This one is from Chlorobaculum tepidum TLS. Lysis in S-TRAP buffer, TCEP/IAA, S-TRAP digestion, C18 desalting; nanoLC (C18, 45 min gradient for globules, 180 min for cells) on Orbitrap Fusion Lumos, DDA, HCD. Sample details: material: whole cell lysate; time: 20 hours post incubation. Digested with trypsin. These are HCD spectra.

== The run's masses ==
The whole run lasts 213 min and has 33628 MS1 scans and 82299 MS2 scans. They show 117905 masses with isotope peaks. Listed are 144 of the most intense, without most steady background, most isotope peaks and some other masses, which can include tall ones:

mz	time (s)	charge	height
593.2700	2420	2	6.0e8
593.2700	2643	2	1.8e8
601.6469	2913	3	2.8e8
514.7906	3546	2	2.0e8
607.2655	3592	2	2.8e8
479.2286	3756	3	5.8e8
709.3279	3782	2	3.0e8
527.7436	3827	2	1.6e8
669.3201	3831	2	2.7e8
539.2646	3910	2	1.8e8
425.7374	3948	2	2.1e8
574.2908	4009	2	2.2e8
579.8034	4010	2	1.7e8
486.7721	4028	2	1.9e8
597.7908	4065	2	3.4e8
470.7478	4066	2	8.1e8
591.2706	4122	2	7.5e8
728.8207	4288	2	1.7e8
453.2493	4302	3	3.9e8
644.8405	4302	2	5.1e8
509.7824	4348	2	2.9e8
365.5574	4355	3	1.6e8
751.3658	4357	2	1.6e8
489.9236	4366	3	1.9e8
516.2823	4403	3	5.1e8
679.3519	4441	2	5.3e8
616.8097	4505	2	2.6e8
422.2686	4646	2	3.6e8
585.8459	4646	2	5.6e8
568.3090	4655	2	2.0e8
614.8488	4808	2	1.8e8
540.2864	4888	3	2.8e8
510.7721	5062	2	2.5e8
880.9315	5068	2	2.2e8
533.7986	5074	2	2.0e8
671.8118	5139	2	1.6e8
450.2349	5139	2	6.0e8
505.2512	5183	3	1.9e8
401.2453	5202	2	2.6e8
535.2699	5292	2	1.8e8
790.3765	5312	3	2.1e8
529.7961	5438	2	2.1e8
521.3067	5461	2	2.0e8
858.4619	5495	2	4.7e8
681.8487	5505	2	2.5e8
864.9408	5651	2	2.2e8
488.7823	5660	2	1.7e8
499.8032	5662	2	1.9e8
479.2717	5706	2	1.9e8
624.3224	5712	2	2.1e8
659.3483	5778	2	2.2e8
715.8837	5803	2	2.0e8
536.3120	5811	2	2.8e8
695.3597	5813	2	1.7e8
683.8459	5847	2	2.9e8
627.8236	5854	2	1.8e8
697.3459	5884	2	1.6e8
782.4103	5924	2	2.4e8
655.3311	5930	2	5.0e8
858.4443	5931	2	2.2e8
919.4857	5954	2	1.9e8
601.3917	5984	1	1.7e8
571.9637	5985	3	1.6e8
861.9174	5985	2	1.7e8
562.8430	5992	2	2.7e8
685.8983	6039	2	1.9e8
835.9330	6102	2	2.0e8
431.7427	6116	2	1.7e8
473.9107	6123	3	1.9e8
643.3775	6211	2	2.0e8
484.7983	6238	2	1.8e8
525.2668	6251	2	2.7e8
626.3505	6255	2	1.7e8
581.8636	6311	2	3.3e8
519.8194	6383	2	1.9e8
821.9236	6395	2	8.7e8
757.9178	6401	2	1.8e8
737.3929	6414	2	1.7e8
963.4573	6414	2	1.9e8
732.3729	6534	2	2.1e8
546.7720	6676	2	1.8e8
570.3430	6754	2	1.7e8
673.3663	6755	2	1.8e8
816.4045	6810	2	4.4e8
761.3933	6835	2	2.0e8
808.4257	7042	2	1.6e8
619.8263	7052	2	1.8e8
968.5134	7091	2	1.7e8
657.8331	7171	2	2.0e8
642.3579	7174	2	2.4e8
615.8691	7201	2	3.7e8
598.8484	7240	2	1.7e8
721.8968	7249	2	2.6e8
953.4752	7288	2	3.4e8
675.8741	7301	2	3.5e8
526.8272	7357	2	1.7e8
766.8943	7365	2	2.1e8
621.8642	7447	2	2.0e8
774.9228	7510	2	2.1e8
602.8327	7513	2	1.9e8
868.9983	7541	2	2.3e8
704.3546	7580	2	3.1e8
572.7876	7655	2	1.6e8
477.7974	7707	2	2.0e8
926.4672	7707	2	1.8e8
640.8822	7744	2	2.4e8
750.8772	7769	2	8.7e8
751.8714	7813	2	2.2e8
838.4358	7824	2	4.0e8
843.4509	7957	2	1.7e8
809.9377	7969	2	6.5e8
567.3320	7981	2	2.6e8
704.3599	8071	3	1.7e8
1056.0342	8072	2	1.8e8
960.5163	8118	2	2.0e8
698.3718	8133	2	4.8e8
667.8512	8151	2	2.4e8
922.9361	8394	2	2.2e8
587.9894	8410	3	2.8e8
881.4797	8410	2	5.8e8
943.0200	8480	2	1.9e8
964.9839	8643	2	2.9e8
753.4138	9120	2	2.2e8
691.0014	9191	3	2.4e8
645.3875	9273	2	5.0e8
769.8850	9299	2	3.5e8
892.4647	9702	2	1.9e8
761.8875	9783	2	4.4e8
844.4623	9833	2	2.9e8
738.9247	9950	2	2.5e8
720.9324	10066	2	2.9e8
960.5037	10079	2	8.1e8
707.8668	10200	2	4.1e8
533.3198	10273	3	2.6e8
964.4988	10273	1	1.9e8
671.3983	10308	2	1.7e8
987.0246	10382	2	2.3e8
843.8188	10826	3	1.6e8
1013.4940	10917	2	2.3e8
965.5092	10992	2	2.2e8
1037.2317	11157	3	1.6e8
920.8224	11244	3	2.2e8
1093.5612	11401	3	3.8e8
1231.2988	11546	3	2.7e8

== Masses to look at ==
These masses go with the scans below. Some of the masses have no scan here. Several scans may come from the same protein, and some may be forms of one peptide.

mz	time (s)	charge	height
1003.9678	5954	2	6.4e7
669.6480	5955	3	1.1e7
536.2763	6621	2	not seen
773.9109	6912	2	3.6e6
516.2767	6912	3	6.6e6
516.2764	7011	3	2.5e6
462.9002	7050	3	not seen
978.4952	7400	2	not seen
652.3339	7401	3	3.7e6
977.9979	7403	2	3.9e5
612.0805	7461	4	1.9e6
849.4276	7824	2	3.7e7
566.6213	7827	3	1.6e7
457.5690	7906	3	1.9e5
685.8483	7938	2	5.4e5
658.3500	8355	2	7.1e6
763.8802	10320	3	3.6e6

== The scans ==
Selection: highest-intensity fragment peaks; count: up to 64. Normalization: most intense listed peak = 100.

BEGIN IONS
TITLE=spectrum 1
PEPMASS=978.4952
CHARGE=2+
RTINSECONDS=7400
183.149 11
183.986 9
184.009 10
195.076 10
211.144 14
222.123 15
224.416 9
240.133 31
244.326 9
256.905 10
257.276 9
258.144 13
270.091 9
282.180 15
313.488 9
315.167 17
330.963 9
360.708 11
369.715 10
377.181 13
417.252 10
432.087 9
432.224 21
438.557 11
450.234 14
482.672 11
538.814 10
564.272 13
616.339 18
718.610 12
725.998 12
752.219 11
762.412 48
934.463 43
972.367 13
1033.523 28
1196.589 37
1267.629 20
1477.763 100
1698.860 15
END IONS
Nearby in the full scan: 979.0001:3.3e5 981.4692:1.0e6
Candidate: EKGYPLAYVGDVVGTGSSR as its M+1 isotope
Est. probability: 99%
From: Aconitate hydratase B (acn, Q8KEY9)
Annotated peaks: 183.149 internal PL-CO, 211.144 internal PL, 240.133 b2-H2O, 258.144 b2, 282.180 internal PLA, 315.167 b3, 564.272 y6, 762.412 y8, 934.463 y10, 1033.523 y11, 1196.589 y12, 1267.629 y13, 1477.763 y15

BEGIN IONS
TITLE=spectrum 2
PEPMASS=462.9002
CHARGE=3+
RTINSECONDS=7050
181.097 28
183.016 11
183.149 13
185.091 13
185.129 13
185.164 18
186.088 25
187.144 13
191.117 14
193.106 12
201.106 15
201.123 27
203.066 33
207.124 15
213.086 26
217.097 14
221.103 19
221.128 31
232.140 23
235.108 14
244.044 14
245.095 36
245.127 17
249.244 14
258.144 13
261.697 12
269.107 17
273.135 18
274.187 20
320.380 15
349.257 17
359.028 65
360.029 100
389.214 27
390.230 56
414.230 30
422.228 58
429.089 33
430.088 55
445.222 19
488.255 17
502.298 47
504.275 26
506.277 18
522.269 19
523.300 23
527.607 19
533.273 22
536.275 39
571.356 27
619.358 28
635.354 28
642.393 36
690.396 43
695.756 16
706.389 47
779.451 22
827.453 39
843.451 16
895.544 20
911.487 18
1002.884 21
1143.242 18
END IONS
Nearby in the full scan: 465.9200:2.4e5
Candidate: SDIPMHALSM(ox)LR
Est. probability: 60%
Other candidates: SDIPM(ox)HALSMLR 30%
Localization is not certain.
From: Aconitate hydratase B (acn, Q8KEY9)
Annotated peaks, taking the likeliest candidate: 203.066 b2, 390.230 y7-CH4SO 2+, 422.228 y7 2+, 504.275 y9-CH4SO 2+, 522.269 y4, 536.275 y9 2+, 571.356 y5-CH4SO, 635.354 y5, 642.393 y6-CH4SO, 706.389 y6, 779.451 y7-CH4SO, 843.451 y7

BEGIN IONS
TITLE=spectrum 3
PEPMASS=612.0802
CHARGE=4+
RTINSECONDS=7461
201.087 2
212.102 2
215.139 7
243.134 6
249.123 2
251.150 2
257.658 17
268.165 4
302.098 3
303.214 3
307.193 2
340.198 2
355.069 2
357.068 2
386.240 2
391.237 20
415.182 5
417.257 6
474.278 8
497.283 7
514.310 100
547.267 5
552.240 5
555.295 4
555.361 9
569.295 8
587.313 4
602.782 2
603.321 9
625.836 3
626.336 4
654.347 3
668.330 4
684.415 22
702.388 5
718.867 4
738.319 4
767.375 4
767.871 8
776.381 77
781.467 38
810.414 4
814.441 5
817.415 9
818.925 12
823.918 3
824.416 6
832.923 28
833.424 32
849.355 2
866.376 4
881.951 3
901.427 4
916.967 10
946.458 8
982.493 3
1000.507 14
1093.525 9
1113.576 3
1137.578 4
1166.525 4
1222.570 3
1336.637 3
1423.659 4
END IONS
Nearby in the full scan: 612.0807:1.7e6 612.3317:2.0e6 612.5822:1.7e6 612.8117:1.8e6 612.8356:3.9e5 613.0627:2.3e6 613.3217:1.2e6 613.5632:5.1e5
Candidate: KSGINSVQWHLGEDIPAVPNKR
Est. probability: 99%
From: Aconitate hydratase B (acn, Q8KEY9)
Annotated peaks: 212.102 internal PN, 251.150 internal HL, 257.658 y4 2+, 268.165 internal PAV, 302.098 internal GED, 303.214 y2, 307.193 y5 2+, 340.198 internal PNK, 386.240 b4, 391.237 y7 2+, 415.182 internal LGED, 417.257 y3, 497.283 y4-NH3, 514.310 y4, 569.295 b10 2+, 587.313 b6, 625.836 b11 2+, 626.336 b11 2+ iso1, 654.347 b12 2+, 684.415 y6, 718.867 b13 2+, 767.375 b14-H2O 2+, 767.871 b14-NH3 2+, 776.381 b14 2+, 781.467 y7, 814.441 b8, 823.918 b15-H2O 2+, 824.416 b15-NH3 2+, 832.923 b15 2+, 833.424 b15 2+ iso1, 916.967 b17 2+, 1137.578 b10

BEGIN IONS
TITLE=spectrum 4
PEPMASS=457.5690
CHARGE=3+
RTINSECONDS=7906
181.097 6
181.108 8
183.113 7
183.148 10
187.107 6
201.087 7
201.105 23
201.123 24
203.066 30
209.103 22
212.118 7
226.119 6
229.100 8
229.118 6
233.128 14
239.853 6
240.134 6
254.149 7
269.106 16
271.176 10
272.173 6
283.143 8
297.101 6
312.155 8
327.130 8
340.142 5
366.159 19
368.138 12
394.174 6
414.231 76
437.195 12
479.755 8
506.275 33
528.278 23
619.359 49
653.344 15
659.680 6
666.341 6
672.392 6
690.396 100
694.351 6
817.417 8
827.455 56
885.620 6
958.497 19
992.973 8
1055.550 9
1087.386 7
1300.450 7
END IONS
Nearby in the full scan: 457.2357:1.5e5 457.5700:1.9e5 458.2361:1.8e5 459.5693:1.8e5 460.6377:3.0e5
Candidate: SDIPMHALSMLR
Est. probability: 99%
From: Aconitate hydratase B (acn, Q8KEY9)
Annotated peaks: 181.108 internal HA-CO, 183.113 internal LS-H2O, 201.105 internal PM-CO, 201.123 internal LS, 203.066 b2, 209.103 internal HA, 229.100 internal PM, 229.118 internal DI, 269.106 internal MH, 271.176 y2-NH3, 340.142 internal MHA, 366.159 internal PMH, 414.231 y7 2+, 437.195 internal PMHA, 479.755 y8 2+, 506.275 y4, 528.278 y9 2+, 619.359 y5, 672.392 y6-H2O, 690.396 y6, 827.455 y7, 958.497 y8, 1055.550 y9

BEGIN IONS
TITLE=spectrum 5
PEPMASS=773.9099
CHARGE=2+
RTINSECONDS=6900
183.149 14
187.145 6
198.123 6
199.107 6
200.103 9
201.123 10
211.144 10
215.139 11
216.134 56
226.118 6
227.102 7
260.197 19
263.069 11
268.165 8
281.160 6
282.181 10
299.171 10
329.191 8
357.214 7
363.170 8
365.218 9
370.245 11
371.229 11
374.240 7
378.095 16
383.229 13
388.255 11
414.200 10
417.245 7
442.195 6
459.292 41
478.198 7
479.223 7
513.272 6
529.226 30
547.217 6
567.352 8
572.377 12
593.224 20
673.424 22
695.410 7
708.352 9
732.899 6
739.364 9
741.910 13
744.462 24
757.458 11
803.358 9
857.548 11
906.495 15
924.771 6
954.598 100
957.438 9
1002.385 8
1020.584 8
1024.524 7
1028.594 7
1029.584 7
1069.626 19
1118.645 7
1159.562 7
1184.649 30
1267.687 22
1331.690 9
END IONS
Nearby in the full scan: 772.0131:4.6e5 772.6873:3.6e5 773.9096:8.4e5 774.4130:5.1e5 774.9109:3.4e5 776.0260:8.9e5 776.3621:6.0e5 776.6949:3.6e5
Candidate: SKM(ox)DDPIATIAQLK
Est. probability: 99%
From: Aconitate hydratase B (acn, Q8KEY9)
Annotated peaks: 183.149 internal PI-CO, 187.145 internal TI-CO, 198.123 b2-H2O, 199.107 b2-NH3, 200.103 internal AQ, 211.144 internal PI, 215.139 internal TI, 216.134 b2, 260.197 y2, 263.069 internal M(ox)D, 282.181 internal PIA, 299.171 b3-CH4SO, 357.214 internal ATIA, 363.170 b3, 370.245 y3-H2O, 371.229 y3-NH3, 378.095 internal M(ox)DD, 383.229 internal PIAT, 388.255 y3, 414.200 b4-CH4SO, 459.292 y4, 478.198 b4, 479.223 b9-H2O 2+, 529.226 b5-CH4SO, 567.352 internal PIATIA, 572.377 y5, 593.224 b5, 673.424 y6, 739.364 b7-CH4SO, 741.910 precursor-CH4SO 2+, 744.462 y7, 803.358 b7, 857.548 y8, 954.598 y9, 957.438 b9-H2O, 1069.626 y10, 1159.562 b11, 1184.649 y11, 1267.687 y12-CH4SO, 1331.690 y12

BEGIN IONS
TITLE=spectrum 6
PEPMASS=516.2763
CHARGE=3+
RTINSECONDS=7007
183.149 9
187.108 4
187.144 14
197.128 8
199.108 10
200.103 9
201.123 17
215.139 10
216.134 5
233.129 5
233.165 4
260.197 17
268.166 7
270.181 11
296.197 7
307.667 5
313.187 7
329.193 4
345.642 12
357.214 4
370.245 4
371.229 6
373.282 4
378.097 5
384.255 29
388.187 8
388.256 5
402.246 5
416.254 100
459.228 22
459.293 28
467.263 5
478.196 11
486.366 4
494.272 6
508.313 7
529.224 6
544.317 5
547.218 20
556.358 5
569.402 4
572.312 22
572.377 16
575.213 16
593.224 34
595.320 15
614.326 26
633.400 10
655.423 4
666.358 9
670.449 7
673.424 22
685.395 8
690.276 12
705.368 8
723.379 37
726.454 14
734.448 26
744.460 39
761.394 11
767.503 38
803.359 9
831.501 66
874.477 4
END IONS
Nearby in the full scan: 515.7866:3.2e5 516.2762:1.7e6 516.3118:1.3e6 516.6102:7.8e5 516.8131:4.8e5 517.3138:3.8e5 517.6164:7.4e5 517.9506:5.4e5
The same neutral mass as scan 5, at another charge, but 2 min later. The peaks in common include that scan's b5, b7, y2, y3, y4, y5, y6 and y7.
Candidate: SKM(ox)DDPIATIAQLK
Est. probability: 99%
From: Aconitate hydratase B (acn, Q8KEY9)
Annotated peaks: 199.108 b2-NH3, 216.134 b2, 260.197 y2, 313.187 internal IAQ, 345.642 b6 2+, 357.214 internal ATIA, 370.245 y3-H2O, 371.229 y3-NH3, 378.097 internal M(ox)DD, 388.256 y3, 459.293 y4, 478.196 b4, 529.224 b5-CH4SO, 572.377 y5, 575.213 b5-H2O, 593.224 b5, 673.424 y6, 690.276 b6, 726.454 y7-H2O, 744.460 y7, 803.359 b7
Another precursor seems to contribute: SIPTM(ox)LIIK/2 at m/z 516.31, with 201.123 b2, 373.282 y3, 486.366 y4, 633.400 y5, 734.448 y6, 831.501 y7

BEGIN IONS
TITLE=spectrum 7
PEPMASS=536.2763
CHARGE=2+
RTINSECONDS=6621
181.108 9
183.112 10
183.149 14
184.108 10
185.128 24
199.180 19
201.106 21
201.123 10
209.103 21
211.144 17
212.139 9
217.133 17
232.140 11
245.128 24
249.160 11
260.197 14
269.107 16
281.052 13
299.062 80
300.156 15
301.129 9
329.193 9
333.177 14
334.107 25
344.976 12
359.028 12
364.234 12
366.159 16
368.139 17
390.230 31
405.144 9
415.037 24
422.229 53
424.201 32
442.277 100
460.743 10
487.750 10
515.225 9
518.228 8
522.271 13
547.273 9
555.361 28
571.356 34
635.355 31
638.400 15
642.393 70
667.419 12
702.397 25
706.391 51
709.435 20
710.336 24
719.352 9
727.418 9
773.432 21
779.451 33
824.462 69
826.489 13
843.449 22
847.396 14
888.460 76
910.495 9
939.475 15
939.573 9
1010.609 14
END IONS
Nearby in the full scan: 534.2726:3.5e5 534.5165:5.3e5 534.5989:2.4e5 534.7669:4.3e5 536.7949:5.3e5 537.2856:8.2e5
Candidate: PMHALSM(ox)LR
Est. probability: 99%
From: Aconitate hydratase B (acn, Q8KEY9)
Annotated peaks: 201.106 a2, 366.159 b3, 390.230 y7-CH4SO 2+, 422.229 y7 2+, 487.750 y8 2+, 522.271 y4, 571.356 y5-CH4SO, 635.355 y5, 642.393 y6-CH4SO, 706.391 y6, 779.451 y7-CH4SO, 843.449 y7, 910.495 y8-CH4SO

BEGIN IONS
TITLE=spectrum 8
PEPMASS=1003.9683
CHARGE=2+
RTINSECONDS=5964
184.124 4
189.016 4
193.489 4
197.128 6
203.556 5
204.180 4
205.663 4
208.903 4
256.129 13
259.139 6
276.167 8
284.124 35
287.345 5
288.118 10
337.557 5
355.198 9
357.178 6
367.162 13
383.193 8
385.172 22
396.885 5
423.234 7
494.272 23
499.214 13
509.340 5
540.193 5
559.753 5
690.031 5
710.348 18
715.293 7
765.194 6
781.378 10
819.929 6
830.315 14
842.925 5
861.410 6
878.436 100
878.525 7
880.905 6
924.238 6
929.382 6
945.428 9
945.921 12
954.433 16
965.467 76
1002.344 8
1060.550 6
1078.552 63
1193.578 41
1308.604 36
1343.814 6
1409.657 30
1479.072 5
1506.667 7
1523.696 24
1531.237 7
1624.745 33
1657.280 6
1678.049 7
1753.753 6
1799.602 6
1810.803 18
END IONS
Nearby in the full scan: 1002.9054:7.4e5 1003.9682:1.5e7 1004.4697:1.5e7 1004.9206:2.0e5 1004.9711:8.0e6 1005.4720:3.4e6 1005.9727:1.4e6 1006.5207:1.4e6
Candidate: VPGETNTDDLSPASEAFTR
Est. probability: 99%
From: Aconitate hydratase B (acn, Q8KEY9)
Annotated peaks: 197.128 b2, 256.129 internal SPA, 259.139 y2-NH3, 276.167 y2, 284.124 internal PGE, 288.118 internal GET, 355.198 a4, 383.193 b4, 385.172 internal PGET, 423.234 y3, 494.272 y4, 499.214 internal PGETN, 710.348 y6, 781.378 y7, 861.410 y8-NH3, 878.436 y8, 929.382 b9, 945.428 y18-H2O 2+, 945.921 y18-NH3 2+, 954.433 y18 2+, 965.467 y9, 1060.550 y10-H2O, 1078.552 y10, 1193.578 y11, 1308.604 y12, 1409.657 y13, 1506.667 y14-NH3, 1523.696 y14, 1624.745 y15, 1810.803 y17

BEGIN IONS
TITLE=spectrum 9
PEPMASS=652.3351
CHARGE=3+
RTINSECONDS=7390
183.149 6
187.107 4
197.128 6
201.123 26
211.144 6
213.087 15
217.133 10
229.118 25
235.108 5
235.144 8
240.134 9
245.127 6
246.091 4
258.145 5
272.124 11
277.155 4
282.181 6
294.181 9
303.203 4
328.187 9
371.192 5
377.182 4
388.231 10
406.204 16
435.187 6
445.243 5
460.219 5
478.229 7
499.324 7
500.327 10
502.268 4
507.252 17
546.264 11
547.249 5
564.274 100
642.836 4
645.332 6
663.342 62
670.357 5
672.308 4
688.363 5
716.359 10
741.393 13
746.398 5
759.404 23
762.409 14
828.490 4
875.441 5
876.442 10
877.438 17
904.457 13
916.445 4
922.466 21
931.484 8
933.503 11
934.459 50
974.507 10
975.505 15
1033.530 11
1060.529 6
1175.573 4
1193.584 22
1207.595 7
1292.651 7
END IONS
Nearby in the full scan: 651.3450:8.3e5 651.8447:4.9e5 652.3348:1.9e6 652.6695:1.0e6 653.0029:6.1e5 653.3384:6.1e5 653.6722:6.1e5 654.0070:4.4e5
Candidate: EKGYPLAYVGDVVGTGSSR
Est. probability: 99%
From: Aconitate hydratase B (acn, Q8KEY9)
Annotated peaks: 183.149 internal PL-CO, 211.144 internal PL, 235.108 internal AY, 240.134 b2-H2O, 245.127 y2-NH3, 258.145 b2, 272.124 internal VGD, 282.181 internal PLA, 371.192 internal VGDV, 406.204 y4, 435.187 internal YVGD, 445.243 internal YPLA, 460.219 b4-H2O, 478.229 b4, 502.268 b9-H2O 2+, 507.252 y5, 546.264 y6-H2O, 547.249 y6-NH3, 564.274 y6, 645.332 y7-H2O, 663.342 y7, 670.357 b6-H2O, 688.363 b6, 716.359 b14-NH3 2+, 741.393 b7-H2O, 759.404 b7, 762.409 y8, 877.438 y9, 904.457 b8-H2O, 916.445 y10-H2O, 922.466 b8, 934.459 y10, 1033.530 y11, 1175.573 b11-H2O, 1193.584 b11, 1292.651 b12

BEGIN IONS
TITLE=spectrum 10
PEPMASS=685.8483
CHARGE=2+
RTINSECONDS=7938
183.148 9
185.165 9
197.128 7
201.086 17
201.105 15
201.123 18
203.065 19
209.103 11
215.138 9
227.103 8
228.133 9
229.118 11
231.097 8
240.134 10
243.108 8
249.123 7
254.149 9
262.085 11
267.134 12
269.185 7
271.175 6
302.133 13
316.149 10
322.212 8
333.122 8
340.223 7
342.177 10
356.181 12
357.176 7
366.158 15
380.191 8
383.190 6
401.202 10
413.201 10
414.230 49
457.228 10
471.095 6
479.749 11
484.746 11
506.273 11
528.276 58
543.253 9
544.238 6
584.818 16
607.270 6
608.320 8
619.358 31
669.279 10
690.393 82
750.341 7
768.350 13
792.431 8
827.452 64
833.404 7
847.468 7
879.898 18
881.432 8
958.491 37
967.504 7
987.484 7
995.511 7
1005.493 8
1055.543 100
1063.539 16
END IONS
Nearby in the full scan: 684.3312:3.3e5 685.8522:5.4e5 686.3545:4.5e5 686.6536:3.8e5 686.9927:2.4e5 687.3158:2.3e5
The same neutral mass as scan 4, at another charge. Recurring here: that scan's y5, y6, y7, y7 2+, y8, y8 2+, y9 and y9 2+.
Candidate: SDIPMHALSMLR
Est. probability: 99%
From: Aconitate hydratase B (acn, Q8KEY9)
Annotated peaks: 201.123 internal LS, 203.065 b2, 209.103 internal HA, 229.118 internal DI, 271.175 y2-NH3, 316.149 b3, 366.158 internal PMH, 413.201 b4, 414.230 y7 2+, 479.749 y8 2+, 506.273 y4, 528.276 y9 2+, 544.238 b5, 584.818 y10 2+, 619.358 y5, 690.393 y6, 827.452 y7, 958.491 y8, 1055.543 y9

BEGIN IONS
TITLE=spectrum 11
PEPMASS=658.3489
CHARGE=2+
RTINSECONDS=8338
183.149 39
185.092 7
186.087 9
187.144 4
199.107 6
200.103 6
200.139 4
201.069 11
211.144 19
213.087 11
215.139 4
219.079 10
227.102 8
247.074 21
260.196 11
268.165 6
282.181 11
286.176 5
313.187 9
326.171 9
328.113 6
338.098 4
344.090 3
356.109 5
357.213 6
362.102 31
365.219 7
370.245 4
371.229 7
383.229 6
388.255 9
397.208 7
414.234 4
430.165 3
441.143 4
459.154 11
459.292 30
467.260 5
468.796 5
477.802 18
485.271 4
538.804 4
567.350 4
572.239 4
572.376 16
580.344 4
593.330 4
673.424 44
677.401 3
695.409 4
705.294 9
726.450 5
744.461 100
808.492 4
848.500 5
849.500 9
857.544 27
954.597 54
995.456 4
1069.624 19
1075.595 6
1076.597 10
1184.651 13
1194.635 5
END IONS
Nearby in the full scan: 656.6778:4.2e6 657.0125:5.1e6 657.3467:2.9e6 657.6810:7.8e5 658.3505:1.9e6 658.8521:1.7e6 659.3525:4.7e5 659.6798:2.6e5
Compared with scan 5, the neutral mass is about 231.12 Da lighter. Recurring here: scan 5's y4, y5, y6, y7, y8, y9, y10 and y11. Shifted by that mass: that scan's b4 to 247.074 (b2 here), b5 to 362.102 (b3 here), b7 to 572.239 (b5 here).
Candidate: MDDPIATIAQLK
Est. probability: 99%
From: Aconitate hydratase B (acn, Q8KEY9)
Annotated peaks: 183.149 internal PI-CO, 185.092 internal DP-CO, 187.144 internal TI-CO, 200.103 internal AQ, 211.144 internal PI, 213.087 internal DP, 215.139 internal TI, 219.079 a2, 247.074 b2, 260.196 y2, 268.165 internal IAT-H2O, 282.181 internal PIA, 286.176 internal IAT, 313.187 internal IAQ, 326.171 internal DPI, 328.113 internal DDP, 344.090 b3-H2O, 357.213 internal ATIA, 362.102 b3, 370.245 y3-H2O, 371.229 y3-NH3, 383.229 internal PIAT, 388.255 y3, 397.208 internal DPIA, 414.234 internal TIAQ, 441.143 b4-H2O, 459.154 b4, 459.292 y4, 468.796 y9-H2O 2+, 477.802 y9 2+, 567.350 internal PIATIA, 572.239 b5, 572.376 y5, 673.424 y6, 726.450 y7-H2O, 744.461 y7, 857.544 y8, 954.597 y9, 1069.624 y10, 1184.651 y11

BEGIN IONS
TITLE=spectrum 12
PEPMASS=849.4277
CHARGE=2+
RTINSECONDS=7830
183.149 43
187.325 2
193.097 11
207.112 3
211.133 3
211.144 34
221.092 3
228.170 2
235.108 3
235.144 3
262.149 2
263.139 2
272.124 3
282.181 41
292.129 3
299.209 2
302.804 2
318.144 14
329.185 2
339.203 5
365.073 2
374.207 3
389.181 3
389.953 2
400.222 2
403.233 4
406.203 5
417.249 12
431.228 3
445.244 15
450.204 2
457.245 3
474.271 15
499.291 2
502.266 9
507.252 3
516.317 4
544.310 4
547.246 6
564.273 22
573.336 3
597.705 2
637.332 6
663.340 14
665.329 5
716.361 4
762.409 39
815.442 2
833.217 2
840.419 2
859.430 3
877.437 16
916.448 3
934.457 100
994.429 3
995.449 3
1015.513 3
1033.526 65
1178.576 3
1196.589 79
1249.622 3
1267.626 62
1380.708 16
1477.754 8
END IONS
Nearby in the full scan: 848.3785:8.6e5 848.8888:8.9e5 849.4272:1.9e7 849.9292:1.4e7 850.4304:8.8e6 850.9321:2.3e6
Relative to scan 9, this peptide measures about 257.14 Da lighter. Shared peaks include that scan's y4, y5, y6, y7, y8, y9, y10 and y11. Moved by the same mass: that scan's b4 to 221.092 (b2 here), b6 to 431.228 (b4 here), b7 to 502.266 (b5 here), b8 to 665.329 (b6 here).
Candidate: GYPLAYVGDVVGTGSSR
Est. probability: 99%
From: Aconitate hydratase B (acn, Q8KEY9)
Annotated peaks: 183.149 internal PL-CO, 193.097 a2, 207.112 internal AY-CO, 211.144 internal PL, 221.092 b2, 235.108 internal AY, 235.144 internal YV-CO, 262.149 y2, 263.139 internal YV, 272.124 internal VGD, 282.181 internal PLA, 318.144 b3, 374.207 internal YPL, 389.181 y4-NH3, 403.233 a4, 406.203 y4, 431.228 b4, 445.244 internal YPLA, 474.271 a5, 502.266 b5, 507.252 y5, 544.310 internal PLAYV, 547.246 y6-NH3, 564.273 y6, 637.332 a6, 663.340 y7, 665.329 b6, 762.409 y8, 840.419 precursor-H2O 2+, 859.430 y9-H2O, 877.437 y9, 916.448 y10-H2O, 934.457 y10, 1015.513 y11-H2O, 1033.526 y11, 1178.576 y12-H2O, 1196.589 y12, 1249.622 y13-H2O, 1267.626 y13, 1380.708 y14, 1477.754 y15

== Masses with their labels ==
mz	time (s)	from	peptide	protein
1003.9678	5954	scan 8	VPGETNTDDLSPASEAFTR	acn
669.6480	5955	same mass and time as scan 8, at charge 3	VPGETNTDDLSPASEAFTR	acn
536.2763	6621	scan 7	PMHALSM(ox)LR	acn
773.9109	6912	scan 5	SKM(ox)DDPIATIAQLK	acn
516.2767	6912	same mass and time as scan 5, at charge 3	SKM(ox)DDPIATIAQLK	acn
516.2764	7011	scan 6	SKM(ox)DDPIATIAQLK	acn
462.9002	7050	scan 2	SDIPMHALSM(ox)LR (site uncertain)	acn
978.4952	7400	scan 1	EKGYPLAYVGDVVGTGSSR as its M+1 isotope	acn
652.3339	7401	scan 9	EKGYPLAYVGDVVGTGSSR	acn
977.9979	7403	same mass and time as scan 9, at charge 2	EKGYPLAYVGDVVGTGSSR	acn
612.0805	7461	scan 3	KSGINSVQWHLGEDIPAVPNKR	acn
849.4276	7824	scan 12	GYPLAYVGDVVGTGSSR	acn
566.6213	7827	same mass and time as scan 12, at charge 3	GYPLAYVGDVVGTGSSR	acn
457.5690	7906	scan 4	SDIPMHALSMLR	acn
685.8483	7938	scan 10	SDIPMHALSMLR	acn
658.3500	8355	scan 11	MDDPIATIAQLK	acn
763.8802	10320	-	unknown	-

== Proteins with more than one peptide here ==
- Scans 1, 2, 3, 4, 5, 6, 7, 8, 9, 10, 11 and 12: 8 peptides of Aconitate hydratase B (acn, Q8KEY9). These scans cover residues 176-261 of its 854 residues.